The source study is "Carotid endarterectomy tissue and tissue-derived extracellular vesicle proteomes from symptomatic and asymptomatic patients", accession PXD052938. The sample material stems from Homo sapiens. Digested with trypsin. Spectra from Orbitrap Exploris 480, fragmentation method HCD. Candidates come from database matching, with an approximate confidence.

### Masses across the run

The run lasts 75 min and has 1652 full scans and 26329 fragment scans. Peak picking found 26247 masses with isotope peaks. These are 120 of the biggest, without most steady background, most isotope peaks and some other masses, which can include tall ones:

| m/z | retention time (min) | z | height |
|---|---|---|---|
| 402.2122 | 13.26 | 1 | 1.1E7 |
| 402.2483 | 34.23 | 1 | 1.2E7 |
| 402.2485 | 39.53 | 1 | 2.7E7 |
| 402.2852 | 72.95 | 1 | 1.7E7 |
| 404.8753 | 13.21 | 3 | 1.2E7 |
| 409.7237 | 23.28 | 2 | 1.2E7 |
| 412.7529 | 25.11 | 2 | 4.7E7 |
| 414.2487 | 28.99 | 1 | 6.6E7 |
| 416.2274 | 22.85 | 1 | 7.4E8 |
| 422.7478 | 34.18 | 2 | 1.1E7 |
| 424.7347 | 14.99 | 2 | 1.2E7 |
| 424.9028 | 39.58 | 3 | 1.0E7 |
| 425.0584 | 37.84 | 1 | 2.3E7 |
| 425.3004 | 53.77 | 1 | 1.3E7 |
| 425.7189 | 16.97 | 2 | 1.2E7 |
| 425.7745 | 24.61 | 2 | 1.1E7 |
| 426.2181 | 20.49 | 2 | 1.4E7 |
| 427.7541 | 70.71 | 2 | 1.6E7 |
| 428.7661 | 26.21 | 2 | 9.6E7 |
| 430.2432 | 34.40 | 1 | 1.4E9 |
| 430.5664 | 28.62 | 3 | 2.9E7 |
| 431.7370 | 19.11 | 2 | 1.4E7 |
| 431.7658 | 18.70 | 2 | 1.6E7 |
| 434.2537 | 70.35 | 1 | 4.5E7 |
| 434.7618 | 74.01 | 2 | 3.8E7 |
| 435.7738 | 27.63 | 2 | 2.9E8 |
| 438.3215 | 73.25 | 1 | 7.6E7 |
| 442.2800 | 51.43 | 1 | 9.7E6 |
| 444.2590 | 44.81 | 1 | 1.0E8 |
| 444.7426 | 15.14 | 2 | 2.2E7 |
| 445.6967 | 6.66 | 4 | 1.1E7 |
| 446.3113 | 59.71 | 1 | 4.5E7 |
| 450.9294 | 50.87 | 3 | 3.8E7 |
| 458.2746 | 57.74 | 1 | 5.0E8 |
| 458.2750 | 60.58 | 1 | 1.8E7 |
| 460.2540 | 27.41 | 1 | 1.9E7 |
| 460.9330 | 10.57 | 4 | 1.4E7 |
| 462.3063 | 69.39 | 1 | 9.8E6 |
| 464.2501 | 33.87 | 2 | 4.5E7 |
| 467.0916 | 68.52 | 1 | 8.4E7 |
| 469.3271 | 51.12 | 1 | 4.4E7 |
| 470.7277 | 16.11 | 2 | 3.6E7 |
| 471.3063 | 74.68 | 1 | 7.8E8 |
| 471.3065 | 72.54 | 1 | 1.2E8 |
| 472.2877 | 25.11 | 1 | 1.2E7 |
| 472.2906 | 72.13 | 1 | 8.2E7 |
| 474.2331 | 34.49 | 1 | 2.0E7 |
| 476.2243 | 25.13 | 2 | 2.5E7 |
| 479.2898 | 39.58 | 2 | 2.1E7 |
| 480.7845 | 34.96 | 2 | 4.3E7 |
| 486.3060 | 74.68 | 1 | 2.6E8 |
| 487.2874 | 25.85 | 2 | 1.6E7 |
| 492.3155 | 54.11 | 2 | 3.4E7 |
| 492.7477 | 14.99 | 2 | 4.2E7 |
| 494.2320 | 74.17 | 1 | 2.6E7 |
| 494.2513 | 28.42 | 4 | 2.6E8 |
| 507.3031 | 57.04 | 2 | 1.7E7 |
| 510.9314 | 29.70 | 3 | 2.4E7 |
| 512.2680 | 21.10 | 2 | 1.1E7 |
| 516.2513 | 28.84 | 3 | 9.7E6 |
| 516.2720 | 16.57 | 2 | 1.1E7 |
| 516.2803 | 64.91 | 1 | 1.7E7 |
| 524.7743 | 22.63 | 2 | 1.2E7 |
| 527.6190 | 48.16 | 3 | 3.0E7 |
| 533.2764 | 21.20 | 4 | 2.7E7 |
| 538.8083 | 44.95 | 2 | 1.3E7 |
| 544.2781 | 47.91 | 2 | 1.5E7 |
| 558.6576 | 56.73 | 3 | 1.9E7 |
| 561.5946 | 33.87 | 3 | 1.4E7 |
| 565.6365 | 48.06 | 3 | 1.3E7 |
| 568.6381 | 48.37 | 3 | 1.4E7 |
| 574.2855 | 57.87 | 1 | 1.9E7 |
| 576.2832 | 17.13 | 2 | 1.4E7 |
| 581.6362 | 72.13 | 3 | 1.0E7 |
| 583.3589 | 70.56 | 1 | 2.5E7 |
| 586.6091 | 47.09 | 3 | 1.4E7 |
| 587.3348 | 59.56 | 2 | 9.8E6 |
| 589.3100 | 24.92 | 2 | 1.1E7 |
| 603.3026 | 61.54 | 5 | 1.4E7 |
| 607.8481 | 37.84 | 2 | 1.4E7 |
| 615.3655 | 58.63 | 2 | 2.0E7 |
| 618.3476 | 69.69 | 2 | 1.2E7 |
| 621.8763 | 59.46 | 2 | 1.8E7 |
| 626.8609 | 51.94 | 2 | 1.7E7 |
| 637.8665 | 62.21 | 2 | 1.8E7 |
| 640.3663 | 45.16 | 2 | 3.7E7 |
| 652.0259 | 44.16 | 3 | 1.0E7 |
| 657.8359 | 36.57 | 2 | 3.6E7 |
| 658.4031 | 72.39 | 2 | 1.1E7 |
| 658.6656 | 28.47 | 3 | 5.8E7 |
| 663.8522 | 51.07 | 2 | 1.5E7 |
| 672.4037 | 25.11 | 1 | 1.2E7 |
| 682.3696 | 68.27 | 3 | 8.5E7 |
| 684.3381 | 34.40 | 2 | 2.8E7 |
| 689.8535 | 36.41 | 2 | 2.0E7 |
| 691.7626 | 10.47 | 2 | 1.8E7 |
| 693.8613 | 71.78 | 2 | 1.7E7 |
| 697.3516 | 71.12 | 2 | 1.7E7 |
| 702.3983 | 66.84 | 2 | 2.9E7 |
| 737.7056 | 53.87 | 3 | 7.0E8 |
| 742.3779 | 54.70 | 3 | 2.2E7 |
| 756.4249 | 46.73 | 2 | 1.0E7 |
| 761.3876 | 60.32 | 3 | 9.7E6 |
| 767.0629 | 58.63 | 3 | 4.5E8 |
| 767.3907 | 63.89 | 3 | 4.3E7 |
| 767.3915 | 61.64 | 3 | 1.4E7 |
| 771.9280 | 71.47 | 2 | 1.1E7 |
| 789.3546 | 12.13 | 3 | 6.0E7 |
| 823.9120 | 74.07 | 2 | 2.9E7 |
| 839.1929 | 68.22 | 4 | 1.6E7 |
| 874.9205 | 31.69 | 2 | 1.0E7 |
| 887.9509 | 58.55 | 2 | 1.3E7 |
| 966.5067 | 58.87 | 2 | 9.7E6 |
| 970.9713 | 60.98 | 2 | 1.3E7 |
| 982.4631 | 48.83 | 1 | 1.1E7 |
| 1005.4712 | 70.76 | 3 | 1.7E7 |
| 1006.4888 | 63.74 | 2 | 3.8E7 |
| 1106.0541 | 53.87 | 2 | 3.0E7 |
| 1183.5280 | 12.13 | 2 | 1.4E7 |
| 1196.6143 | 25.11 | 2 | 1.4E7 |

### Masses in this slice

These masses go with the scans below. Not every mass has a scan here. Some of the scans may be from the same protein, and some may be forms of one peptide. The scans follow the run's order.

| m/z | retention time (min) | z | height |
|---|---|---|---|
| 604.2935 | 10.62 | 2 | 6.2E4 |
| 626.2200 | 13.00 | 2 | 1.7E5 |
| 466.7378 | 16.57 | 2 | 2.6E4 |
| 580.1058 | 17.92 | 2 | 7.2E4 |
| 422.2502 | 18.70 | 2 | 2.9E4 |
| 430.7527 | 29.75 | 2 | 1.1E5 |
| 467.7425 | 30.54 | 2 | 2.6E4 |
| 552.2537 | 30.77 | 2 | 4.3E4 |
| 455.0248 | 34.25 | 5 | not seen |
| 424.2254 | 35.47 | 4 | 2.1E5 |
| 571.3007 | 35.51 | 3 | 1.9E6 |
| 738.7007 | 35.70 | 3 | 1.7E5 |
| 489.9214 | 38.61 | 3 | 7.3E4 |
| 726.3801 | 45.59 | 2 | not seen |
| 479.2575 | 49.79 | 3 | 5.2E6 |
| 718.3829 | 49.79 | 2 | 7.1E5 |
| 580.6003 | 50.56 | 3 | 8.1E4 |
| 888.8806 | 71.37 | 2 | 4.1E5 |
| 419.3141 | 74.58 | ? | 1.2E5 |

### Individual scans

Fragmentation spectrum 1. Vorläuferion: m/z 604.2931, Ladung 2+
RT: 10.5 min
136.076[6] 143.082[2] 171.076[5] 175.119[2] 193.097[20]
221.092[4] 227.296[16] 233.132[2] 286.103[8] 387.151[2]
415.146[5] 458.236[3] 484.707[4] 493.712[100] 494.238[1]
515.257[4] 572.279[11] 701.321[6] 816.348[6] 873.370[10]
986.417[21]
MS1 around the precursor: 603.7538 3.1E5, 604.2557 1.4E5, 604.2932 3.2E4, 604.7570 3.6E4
Peak identities: 233.132 (a(2))
Top candidate: M(+15.99)LQNVQM(+15.99)PSK, 0.60 or anything else, 0.40
From: Dipeptidyl peptidase 4 (DPP4, P27487), if the peptide is right

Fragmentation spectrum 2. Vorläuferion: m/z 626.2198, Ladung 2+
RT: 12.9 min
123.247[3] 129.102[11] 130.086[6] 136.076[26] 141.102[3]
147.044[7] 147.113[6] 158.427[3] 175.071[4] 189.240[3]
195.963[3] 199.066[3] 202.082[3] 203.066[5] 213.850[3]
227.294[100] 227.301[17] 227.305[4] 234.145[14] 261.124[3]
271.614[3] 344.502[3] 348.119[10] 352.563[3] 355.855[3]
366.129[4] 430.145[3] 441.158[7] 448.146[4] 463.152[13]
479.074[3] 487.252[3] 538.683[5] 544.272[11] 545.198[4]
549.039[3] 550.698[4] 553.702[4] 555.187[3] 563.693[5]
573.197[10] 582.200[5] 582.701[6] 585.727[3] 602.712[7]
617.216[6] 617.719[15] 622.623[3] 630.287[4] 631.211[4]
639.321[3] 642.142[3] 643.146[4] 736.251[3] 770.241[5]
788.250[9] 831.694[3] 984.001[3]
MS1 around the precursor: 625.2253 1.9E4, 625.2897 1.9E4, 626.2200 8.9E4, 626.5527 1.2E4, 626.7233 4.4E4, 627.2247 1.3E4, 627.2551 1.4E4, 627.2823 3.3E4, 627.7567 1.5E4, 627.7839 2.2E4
Peak identities: -
Top candidate: no peptide assigned

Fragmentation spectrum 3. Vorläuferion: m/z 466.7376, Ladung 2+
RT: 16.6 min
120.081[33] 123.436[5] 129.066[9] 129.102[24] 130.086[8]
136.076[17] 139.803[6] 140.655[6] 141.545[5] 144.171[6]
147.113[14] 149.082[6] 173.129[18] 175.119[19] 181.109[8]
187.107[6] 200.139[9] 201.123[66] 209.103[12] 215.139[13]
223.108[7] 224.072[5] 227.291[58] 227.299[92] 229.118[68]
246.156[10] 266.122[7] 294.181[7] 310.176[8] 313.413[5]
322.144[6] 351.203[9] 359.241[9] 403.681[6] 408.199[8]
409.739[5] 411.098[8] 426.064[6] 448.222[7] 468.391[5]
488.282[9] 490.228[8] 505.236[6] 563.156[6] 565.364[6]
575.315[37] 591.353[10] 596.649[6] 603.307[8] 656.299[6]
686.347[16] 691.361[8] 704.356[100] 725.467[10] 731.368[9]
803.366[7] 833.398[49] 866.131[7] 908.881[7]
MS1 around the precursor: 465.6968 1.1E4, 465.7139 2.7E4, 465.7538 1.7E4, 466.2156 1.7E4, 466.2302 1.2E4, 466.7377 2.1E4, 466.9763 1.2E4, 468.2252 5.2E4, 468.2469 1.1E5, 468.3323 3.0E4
Peak identities: 175.119 (y(1)), 201.123 (a(2)), 229.118 (b(2)), 246.156 (y(2)), 359.241 (y(3)), 408.199 (y(7)-18(2+)), 488.282 (y(4)), 575.315 (y(5)), 686.347 (y(6)-18), 704.356 (y(6)), 833.398 (y(7))
Top candidate: VEESELAR, 0.99
From: Complement component C9 (C9, P02748)

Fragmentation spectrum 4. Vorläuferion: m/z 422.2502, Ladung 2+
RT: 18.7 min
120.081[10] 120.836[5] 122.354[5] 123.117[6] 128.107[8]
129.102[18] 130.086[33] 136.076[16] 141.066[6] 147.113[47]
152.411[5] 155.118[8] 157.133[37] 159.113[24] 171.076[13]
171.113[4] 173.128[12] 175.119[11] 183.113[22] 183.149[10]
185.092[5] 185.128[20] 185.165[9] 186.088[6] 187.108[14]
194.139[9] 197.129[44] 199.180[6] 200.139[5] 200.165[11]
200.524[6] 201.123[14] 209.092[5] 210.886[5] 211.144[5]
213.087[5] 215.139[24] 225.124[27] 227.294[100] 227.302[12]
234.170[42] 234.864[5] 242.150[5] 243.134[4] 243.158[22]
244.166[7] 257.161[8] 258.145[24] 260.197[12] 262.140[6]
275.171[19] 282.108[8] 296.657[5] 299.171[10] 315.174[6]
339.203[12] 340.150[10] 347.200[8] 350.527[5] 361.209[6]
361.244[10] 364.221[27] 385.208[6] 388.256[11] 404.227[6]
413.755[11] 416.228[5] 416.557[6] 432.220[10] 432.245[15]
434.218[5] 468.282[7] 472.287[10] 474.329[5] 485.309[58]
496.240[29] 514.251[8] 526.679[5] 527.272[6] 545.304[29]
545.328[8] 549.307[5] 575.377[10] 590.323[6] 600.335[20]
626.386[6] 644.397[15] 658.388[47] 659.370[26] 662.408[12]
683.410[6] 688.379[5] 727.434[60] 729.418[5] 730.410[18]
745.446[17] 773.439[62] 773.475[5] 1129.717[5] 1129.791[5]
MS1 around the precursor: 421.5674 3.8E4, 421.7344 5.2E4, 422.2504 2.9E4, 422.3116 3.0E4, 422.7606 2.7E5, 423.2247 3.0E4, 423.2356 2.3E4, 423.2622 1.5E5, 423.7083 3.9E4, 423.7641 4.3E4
Peak identities: 129.102 (y(1)-18), 130.086 (y(1)-17), 147.113 (y(1)), 157.133 (a(2)), 185.128 (b(2)), 262.140 (y(2)), 299.171 (b(3)), 361.209 (y(3)), 432.245 (y(4)), 545.328 (y(5)), 659.370 (y(6)), 730.410 (y(7))
Top candidate: LANIAVDK, 0.99
From: HLA class II histocompatibility antigen, DR alpha chain (HLA-DRA, P01903)

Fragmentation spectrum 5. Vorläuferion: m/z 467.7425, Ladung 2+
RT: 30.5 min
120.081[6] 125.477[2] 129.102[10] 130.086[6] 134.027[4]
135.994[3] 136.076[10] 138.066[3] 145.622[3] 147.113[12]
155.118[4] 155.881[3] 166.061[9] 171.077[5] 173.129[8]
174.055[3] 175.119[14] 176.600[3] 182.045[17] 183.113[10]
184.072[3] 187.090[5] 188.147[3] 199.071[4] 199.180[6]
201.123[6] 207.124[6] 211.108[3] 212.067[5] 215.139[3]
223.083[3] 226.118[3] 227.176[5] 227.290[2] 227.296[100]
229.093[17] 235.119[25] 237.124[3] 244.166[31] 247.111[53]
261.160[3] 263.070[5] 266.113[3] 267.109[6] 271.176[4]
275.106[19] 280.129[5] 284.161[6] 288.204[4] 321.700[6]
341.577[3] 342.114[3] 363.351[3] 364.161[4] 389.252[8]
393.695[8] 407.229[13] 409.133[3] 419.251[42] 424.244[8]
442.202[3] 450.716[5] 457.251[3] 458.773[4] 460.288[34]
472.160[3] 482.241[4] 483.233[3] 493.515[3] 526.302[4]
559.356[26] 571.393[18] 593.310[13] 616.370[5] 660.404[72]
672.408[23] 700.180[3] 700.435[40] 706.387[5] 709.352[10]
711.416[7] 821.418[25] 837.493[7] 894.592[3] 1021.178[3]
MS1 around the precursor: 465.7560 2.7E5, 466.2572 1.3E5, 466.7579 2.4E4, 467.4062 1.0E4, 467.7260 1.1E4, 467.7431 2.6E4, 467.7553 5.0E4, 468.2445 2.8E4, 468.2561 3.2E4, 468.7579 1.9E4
Peak identities: 129.102 (y(1)-18), 130.086 (y(1)-17), 136.076 (immonium Y), 147.113 (y(1)), 212.067 (b(2)-17), 229.093 (b(2)), 244.166 (y(2)), 407.229 (y(3)), 593.310 (y(4)), 706.387 (y(5))
Top candidate: NNIWYPK, 0.90
From: P2X purinoceptor 4 (P2RX4, Q99571)

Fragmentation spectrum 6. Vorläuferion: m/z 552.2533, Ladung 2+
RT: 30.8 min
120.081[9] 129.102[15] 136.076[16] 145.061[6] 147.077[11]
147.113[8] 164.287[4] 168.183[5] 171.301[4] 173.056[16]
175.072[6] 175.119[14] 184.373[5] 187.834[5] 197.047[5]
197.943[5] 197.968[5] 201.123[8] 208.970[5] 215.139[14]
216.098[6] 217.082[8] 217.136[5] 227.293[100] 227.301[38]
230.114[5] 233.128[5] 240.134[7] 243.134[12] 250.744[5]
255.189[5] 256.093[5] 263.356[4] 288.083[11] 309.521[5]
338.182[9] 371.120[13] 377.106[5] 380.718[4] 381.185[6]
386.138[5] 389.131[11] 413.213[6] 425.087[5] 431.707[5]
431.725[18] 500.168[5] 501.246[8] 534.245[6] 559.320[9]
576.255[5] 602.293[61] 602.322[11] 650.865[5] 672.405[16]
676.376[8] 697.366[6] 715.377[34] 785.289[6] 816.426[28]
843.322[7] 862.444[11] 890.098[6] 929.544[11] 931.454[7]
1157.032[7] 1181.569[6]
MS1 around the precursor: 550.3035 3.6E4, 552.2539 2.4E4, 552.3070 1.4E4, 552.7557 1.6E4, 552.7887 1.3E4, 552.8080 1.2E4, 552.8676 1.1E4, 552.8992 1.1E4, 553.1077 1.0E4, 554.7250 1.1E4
Peak identities: 136.076 (immonium Y), 145.061 (a(2)), 173.056 (b(2)), 175.119 (y(1)), 288.083 (b(3)), 338.182 (y(2)), 371.120 (b(4)-18), 389.131 (b(4)), 501.246 (y(3)), 602.293 (y(4)), 697.366 (y(5)-18), 715.377 (y(5)), 816.426 (y(6)), 931.454 (y(7))
Top candidate: DGN(+0.98)TLTYYR, 0.99
From: Complement component C9 (C9, P02748)

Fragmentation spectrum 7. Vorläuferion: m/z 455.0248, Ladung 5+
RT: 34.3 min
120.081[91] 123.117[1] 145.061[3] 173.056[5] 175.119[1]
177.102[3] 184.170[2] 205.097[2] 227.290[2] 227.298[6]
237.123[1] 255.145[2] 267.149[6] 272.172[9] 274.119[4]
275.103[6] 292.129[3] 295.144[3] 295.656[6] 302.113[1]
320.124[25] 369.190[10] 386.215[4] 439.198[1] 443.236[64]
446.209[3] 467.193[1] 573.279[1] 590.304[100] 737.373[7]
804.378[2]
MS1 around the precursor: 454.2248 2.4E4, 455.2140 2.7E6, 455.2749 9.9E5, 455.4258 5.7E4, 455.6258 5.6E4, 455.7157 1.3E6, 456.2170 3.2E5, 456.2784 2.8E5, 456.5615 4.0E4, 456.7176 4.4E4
Peak identities: 120.081 (immonium F), 175.119 (y(1)), 255.145 (y(2)-17), 272.172 (y(2)), 443.236 (y(7)(2+)), 467.193 (int. SFMT), 804.378 (b(7))
Top candidate: SIHSFMTHPEFAIEEELPR as its M+1 isotope, 0.60 or anything else, 0.40
From: Plasma membrane calcium-transporting ATPase 4 (ATP2B4, P23634), if the peptide is right

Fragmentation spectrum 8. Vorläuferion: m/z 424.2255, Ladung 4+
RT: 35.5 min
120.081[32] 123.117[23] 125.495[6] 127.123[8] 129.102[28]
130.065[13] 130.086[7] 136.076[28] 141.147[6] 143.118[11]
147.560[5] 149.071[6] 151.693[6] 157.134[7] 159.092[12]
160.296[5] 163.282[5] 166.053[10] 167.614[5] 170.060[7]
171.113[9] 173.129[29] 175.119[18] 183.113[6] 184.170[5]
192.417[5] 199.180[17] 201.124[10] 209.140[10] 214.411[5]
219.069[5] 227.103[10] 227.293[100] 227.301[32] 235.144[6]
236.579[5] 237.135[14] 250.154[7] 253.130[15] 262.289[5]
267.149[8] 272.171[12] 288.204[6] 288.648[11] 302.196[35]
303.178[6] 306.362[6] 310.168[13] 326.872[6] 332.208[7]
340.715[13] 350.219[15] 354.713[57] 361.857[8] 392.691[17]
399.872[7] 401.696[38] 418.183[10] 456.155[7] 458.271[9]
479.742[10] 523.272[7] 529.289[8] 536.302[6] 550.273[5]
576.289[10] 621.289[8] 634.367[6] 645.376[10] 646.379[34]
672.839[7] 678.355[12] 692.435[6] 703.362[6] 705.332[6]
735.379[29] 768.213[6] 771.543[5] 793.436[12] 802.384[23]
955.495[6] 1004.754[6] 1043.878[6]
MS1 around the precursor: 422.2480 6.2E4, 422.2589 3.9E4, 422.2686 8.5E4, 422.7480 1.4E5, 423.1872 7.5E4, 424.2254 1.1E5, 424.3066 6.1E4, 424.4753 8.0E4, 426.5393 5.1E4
Peak identities: 120.081 (immonium F), 136.076 (immonium Y), 175.119 (y(1)), 209.140 (a(2)), 237.135 (b(2)), 288.648 (y(4)(2+)), 310.168 (b(6)-18(2+)), 332.208 (b(3)-18), 350.219 (b(3)), 392.691 (y(6)-18(2+)), 399.872 (y(11)(3+)), 401.696 (y(6)(2+)), 479.742 (y(8)(2+)), 536.302 (b(5)-18), 576.289 (y(4)), 672.839 (y(12)(2+)), 705.332 (y(5)), 793.436 (b(8)), 802.384 (y(6))
Top candidate: HVLFGT(-18.01)VGVPEHTYR, 0.80 or anything else, 0.20
From: Thy-1 membrane glycoprotein (THY1, P04216), if the peptide is right

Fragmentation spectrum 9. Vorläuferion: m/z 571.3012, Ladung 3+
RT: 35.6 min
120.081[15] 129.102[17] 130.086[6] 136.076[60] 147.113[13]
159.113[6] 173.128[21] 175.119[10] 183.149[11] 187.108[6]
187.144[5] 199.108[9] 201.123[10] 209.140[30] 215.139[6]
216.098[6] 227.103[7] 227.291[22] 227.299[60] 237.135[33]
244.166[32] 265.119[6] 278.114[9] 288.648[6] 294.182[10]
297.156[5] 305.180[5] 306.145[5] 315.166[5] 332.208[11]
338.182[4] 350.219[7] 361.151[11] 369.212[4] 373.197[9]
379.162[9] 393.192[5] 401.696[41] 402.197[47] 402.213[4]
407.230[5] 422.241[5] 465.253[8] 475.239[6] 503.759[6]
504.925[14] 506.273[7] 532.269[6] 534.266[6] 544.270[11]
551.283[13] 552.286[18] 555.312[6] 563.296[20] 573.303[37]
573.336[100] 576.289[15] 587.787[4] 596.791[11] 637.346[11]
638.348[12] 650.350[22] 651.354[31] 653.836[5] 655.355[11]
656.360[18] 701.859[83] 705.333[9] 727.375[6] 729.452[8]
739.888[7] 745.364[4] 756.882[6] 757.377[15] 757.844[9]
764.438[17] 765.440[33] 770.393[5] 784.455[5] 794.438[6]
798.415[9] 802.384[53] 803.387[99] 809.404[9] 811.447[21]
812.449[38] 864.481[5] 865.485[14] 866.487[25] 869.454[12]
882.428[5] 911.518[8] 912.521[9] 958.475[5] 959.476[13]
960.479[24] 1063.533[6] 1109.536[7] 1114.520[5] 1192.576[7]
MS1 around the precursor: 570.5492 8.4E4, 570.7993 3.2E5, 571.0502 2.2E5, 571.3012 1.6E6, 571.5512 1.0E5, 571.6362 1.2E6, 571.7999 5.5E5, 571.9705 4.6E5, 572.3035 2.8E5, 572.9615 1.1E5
Peak identities: 120.081 (immonium F), 136.076 (immonium Y), 175.119 (y(1)), 209.140 (a(2)), 237.135 (b(2)), 288.648 (y(4)(2+)), 306.145 (int. FGT), 315.166 (int. GTVG), 332.208 (b(3)-18), 338.182 (y(2)), 350.219 (b(3)), 401.696 (y(6)(2+)), 576.289 (y(4)), 655.355 (b(6)), 705.333 (y(5)), 802.384 (y(6)), 811.447 (b(8)), 958.475 (y(8))
Top candidate: HVLFGTVGVPEHTYR, 0.95
From: Thy-1 membrane glycoprotein (THY1, P04216)

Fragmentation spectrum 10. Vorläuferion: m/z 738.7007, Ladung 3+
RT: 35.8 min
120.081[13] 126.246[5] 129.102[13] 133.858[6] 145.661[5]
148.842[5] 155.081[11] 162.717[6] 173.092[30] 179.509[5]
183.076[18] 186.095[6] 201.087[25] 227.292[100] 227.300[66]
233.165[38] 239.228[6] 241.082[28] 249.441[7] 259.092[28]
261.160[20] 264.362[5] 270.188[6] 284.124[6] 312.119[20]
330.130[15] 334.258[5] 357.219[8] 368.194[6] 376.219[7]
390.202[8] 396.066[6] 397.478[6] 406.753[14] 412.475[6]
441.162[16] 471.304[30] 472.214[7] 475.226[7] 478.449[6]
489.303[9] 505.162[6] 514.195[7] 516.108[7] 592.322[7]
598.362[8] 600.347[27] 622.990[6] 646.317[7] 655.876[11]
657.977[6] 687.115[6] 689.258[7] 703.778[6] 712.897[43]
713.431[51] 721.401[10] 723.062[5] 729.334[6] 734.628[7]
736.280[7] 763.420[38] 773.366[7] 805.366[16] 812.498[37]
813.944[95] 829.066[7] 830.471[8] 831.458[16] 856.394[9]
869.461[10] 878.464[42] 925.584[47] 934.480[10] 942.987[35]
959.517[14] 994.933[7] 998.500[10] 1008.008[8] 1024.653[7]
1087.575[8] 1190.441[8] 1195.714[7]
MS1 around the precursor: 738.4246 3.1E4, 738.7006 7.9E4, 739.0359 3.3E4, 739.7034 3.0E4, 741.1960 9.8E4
Peak identities: 129.102 (y(1)-18), 173.092 (a(2)), 183.076 (b(2)-18), 201.087 (b(2)), 241.082 (int. EE-18), 259.092 (int. EE), 312.119 (b(3)-18), 330.130 (b(3)), 357.219 (y(6)(2+)), 406.753 (y(7)(2+)), 441.162 (b(4)-18), 471.304 (y(4)), 598.362 (y(11)(2+)), 600.347 (y(5)), 655.876 (y(12)(2+)), 689.258 (b(6)), 712.897 (y(13)(2+)), 713.431 (y(6)), 763.420 (y(14)(2+)), 812.498 (y(7)), 813.944 (y(15)(2+)), 869.461 (y(16)-18(2+)), 878.464 (y(16)(2+)), 925.584 (y(8)), 934.480 (y(17)-17(2+)), 942.987 (y(17)(2+)), 998.500 (y(18)-18(2+)), 1024.653 (y(9)), 1190.441 (b(11)), 1195.714 (y(11))
Top candidate: EAEEETTNDNGVLVLEPARK, 0.99
From: Cell surface glycoprotein MUC18 (MCAM, P43121)

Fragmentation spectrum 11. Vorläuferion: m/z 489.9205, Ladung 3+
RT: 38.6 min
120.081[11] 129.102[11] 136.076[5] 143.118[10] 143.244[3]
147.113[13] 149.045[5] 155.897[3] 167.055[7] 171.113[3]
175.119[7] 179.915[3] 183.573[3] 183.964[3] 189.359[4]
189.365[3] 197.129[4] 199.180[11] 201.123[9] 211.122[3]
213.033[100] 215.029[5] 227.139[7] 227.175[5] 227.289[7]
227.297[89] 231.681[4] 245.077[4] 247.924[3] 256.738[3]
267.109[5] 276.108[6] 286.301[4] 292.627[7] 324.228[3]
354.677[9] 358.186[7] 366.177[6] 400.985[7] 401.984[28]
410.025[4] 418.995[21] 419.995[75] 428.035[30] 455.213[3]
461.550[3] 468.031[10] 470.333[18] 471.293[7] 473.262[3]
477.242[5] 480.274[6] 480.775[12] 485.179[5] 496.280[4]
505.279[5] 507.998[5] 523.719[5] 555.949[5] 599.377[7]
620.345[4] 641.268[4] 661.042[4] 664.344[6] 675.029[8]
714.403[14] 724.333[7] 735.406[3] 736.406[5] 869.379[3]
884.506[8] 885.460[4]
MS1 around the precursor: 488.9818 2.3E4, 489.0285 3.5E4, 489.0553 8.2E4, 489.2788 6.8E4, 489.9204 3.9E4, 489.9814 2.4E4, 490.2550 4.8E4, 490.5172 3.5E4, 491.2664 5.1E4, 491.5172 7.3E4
Peak identities: 129.102 (y(1)-18), 147.113 (y(1)), 201.123 (a(2)), 292.627 (b(4)(2+)), 366.177 (b(3)), 470.333 (y(4)), 599.377 (y(5)), 641.268 (b(5)), 714.403 (y(6)), 869.379 (b(7)), 884.506 (y(8))
Top candidate: VEHW(+31.99)GLDEPLLK, 0.40 or anything else, 0.60
From: HLA class II histocompatibility antigen, DR alpha chain (HLA-DRA, P01903) (or a close relative), if the peptide is right

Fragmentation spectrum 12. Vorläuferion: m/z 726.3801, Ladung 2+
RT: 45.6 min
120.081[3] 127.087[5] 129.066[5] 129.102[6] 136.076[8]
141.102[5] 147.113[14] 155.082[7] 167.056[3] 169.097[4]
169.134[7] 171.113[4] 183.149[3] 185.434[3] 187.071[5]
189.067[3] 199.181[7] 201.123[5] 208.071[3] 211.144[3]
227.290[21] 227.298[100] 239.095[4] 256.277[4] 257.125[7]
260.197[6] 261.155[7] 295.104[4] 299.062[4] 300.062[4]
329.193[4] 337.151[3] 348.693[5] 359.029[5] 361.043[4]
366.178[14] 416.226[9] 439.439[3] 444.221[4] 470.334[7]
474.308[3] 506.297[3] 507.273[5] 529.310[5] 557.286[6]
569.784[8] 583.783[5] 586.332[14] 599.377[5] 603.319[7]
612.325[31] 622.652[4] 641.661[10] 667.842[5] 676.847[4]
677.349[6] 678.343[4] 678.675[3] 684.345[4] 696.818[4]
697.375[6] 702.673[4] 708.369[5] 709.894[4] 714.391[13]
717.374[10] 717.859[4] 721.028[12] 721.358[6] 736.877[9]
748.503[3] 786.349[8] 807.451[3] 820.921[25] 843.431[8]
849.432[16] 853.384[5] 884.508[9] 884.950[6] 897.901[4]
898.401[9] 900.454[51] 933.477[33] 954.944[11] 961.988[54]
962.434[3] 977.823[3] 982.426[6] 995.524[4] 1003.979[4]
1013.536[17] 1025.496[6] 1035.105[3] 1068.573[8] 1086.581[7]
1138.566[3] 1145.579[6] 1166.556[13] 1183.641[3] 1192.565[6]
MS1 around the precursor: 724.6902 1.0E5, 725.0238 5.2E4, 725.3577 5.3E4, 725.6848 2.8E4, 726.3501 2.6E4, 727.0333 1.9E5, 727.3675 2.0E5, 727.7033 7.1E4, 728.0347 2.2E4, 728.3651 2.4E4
Peak identities: 129.102 (y(1)-18), 147.113 (y(1)), 201.123 (a(2)), 260.197 (y(2)), 366.178 (b(3)), 470.334 (y(4)), 599.377 (y(5)), 603.319 (y(10)-18(2+)), 612.325 (y(10)(2+)), 667.842 (y(11)-18(2+)), 676.847 (y(11)(2+)), 677.349 (y(11)(2+) 13C), 697.375 (y(6)-17), 717.374 (precursor-18(2+)), 853.384 (b(7)), 884.508 (y(8)), 982.426 (b(8)), 1068.573 (y(9)-18), 1086.581 (y(9)), 1192.565 (b(10))
Top candidate: VEHW(+15.99)GLDEPLLK, 0.90
From: HLA class II histocompatibility antigen, DR alpha chain (HLA-DRA, P01903) (or a close relative)

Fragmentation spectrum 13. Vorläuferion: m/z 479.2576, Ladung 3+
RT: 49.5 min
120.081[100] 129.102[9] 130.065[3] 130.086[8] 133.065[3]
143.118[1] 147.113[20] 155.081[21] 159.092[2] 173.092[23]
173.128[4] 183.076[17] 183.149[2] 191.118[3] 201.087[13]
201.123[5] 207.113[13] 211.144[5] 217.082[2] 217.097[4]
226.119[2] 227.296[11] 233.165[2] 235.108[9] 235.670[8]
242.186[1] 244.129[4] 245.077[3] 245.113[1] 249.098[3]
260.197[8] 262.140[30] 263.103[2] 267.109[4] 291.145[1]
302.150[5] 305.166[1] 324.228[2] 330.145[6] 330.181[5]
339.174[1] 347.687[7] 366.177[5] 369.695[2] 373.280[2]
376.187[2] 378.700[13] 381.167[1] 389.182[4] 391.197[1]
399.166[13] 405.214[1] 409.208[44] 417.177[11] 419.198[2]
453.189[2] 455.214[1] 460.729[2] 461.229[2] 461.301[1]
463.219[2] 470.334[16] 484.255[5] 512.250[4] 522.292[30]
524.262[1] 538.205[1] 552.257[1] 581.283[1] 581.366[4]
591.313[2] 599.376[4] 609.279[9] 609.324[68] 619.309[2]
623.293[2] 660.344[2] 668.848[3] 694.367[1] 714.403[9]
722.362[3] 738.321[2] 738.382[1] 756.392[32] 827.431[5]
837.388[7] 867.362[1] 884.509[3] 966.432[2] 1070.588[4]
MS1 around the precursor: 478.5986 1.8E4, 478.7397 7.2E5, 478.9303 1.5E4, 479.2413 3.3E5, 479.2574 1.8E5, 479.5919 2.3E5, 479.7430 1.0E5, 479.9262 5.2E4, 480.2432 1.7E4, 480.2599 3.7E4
Compared with scan 12, this peptide measures about 15.99 Da lighter. The peaks in common include scan 12's b(3), y(1), y(2), y(4), y(5) and y(8). Moved by the same mass, divided by the ion's charge: scan 12's b(7) to 837.388, b(8) to 966.432, y(9) to 1070.588, y(11)(2+) to 668.848.
Peak identities: 129.102 (y(1)-18), 130.086 (y(1)-17), 147.113 (y(1)), 159.092 (immonium W), 201.123 (a(2)), 235.670 (y(4)(2+)), 242.186 (y(2)-18), 260.197 (y(2)), 366.177 (b(3)), 373.280 (y(3)), 419.198 (b(7)(2+)), 470.334 (y(4)), 524.262 (a(4)), 552.257 (b(4)), 581.283 (a(5)), 581.366 (y(5)-18), 599.376 (y(5)), 609.279 (b(5)), 668.848 (y(11)(2+)), 694.367 (a(6)), 714.403 (y(6)), 722.362 (b(6)), 837.388 (b(7)), 884.509 (y(8)), 966.432 (b(8)), 1070.588 (y(9))
Top candidate: VEHWGLDEPLLK, 0.99
From: HLA class II histocompatibility antigen, DR alpha chain (HLA-DRA, P01903) (or a close relative)
Likely interfering peptide: EAFSLFDK (2+, m/z 478.74): 201.087 (b(2)), 262.140 (y(2)), 409.208 (y(3)), 522.292 (y(4)), 609.324 (y(5)), 756.392 (y(6)), 827.431 (y(7))

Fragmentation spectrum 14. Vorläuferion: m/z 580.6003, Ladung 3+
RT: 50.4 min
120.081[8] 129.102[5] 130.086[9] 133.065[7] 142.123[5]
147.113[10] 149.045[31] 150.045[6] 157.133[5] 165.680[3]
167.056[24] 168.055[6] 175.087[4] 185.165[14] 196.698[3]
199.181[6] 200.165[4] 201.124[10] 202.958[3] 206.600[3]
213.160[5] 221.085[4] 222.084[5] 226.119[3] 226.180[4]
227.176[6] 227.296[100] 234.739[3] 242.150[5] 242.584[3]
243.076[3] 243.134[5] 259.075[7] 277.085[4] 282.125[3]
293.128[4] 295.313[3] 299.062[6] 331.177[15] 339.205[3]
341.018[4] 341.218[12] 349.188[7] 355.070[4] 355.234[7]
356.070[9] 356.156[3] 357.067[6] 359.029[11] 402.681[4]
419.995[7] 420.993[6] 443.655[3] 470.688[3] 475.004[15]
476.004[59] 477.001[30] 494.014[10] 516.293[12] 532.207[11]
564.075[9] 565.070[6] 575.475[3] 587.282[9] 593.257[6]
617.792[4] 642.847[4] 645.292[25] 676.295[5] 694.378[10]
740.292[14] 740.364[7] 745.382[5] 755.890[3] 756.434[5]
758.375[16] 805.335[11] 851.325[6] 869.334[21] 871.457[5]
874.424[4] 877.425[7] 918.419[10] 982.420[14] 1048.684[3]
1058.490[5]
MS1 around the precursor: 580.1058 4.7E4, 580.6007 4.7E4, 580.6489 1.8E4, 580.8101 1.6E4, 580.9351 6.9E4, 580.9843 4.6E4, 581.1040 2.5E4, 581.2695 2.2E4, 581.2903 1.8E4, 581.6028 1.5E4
Peak identities: 129.102 (y(1)-18), 130.086 (y(1)-17), 147.113 (y(1)), 532.207 (b(5)), 645.292 (b(6)), 694.378 (b(7)-64), 740.292 (y(5)), 740.364 (b(7)-18), 758.375 (b(7)), 851.325 (y(6)-18), 869.334 (y(6)), 871.457 (b(8)), 982.420 (y(7))
Top candidate: M(+15.99)GPTELLIEM(+31.99)EDWK, 0.20 or M(+15.99)GPTELLIEMEDW(+31.99)K, 0.10 or MGP(+15.99)TELLIEM(+31.99)EDWK, 0.05 or anything else, 0.65
From: Fibrinogen beta chain (FGB, P02675), if the peptide is right

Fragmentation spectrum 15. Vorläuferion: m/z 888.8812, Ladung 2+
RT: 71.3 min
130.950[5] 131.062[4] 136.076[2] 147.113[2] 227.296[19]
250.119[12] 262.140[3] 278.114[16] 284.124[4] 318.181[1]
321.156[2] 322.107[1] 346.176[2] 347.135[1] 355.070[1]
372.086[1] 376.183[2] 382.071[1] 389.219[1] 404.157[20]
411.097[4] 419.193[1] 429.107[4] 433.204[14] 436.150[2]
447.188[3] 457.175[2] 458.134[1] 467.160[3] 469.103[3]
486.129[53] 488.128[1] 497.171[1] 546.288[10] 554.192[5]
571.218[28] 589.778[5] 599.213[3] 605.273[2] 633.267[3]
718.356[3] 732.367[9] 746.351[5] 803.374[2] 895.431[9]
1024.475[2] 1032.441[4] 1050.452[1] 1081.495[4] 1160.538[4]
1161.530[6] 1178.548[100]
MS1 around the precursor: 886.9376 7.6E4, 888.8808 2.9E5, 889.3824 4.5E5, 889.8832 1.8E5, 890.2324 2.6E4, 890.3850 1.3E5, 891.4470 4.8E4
Peak identities: 136.076 (immonium Y), 147.113 (y(1)), 250.119 (a(2)), 262.140 (y(2)), 278.114 (b(2)), 284.124 (int. PGE), 322.107 (int. C(+47.98)GL), 372.086 (int. YC(+47.98)G), 376.183 (y(3)), 411.097 (b(3)-18), 429.107 (b(3)), 433.204 (y(4)), 447.188 (int. PGEY), 458.134 (a(4)), 469.103 (b(4)-17), 486.129 (b(4)), 546.288 (y(5)), 571.218 (a(5)), 589.778 (y(10)(2+)), 599.213 (b(5)), 633.267 (int. PGEYW), 732.367 (y(6)), 746.351 (int. PGEYWL), 895.431 (y(7)), 1024.475 (y(8)), 1081.495 (y(9)), 1160.538 (y(10)-18), 1161.530 (y(10)-17), 1178.548 (y(10))
Top candidate: NYC(+47.98)GLPGEYWLGNDK, 0.90
From: Fibrinogen beta chain (FGB, P02675)

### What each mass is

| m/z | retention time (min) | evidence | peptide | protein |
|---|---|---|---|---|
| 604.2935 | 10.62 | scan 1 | M(+15.99)LQNVQM(+15.99)PSK (uncertain) | DPP4, if the peptide is right |
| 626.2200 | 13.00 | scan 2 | unknown | - |
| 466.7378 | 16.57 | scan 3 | VEESELAR | C9 |
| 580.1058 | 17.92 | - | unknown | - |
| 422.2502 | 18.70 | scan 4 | LANIAVDK | HLA-DRA |
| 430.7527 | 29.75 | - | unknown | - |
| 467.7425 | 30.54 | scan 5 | NNIWYPK | P2RX4 |
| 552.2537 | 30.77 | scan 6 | DGN(+0.98)TLTYYR | C9 |
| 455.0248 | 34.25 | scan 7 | SIHSFMTHPEFAIEEELPR as its M+1 isotope (uncertain) | ATP2B4, if the peptide is right |
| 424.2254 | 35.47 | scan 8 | HVLFGT(-18.01)VGVPEHTYR (uncertain) | THY1, if the peptide is right |
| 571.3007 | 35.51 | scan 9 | HVLFGTVGVPEHTYR | THY1 |
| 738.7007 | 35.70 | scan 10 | EAEEETTNDNGVLVLEPARK | MCAM |
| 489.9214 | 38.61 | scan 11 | VEHW(+31.99)GLDEPLLK (only a guess) | HLA-DRA (or a close relative), if the peptide is right |
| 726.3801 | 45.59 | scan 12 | VEHW(+15.99)GLDEPLLK | HLA-DRA (or a close relative) |
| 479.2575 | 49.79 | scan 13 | VEHWGLDEPLLK | HLA-DRA (or a close relative) |
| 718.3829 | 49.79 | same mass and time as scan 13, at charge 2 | VEHWGLDEPLLK | HLA-DRA (or a close relative) |
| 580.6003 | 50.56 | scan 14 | M(+15.99)GPTELLIEM(+31.99)EDWK (only a guess) | FGB, if the peptide is right |
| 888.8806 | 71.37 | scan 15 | NYC(+47.98)GLPGEYWLGNDK | FGB |
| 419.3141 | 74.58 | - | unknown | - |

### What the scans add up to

- Scans 3 and 6: 2 peptides of Complement component C9 (C9, P02748). These scans cover residues 147-154 and 186-194 of its 559 residues.
- Scans 4, 12 and 13: 2 peptides of HLA class II histocompatibility antigen, DR alpha chain (HLA-DRA, P01903). These scans cover residues 85-92 and 190-201 of its 254 residues. 1 of the peptides could also come from a close relative. Scan 11 may belong here too.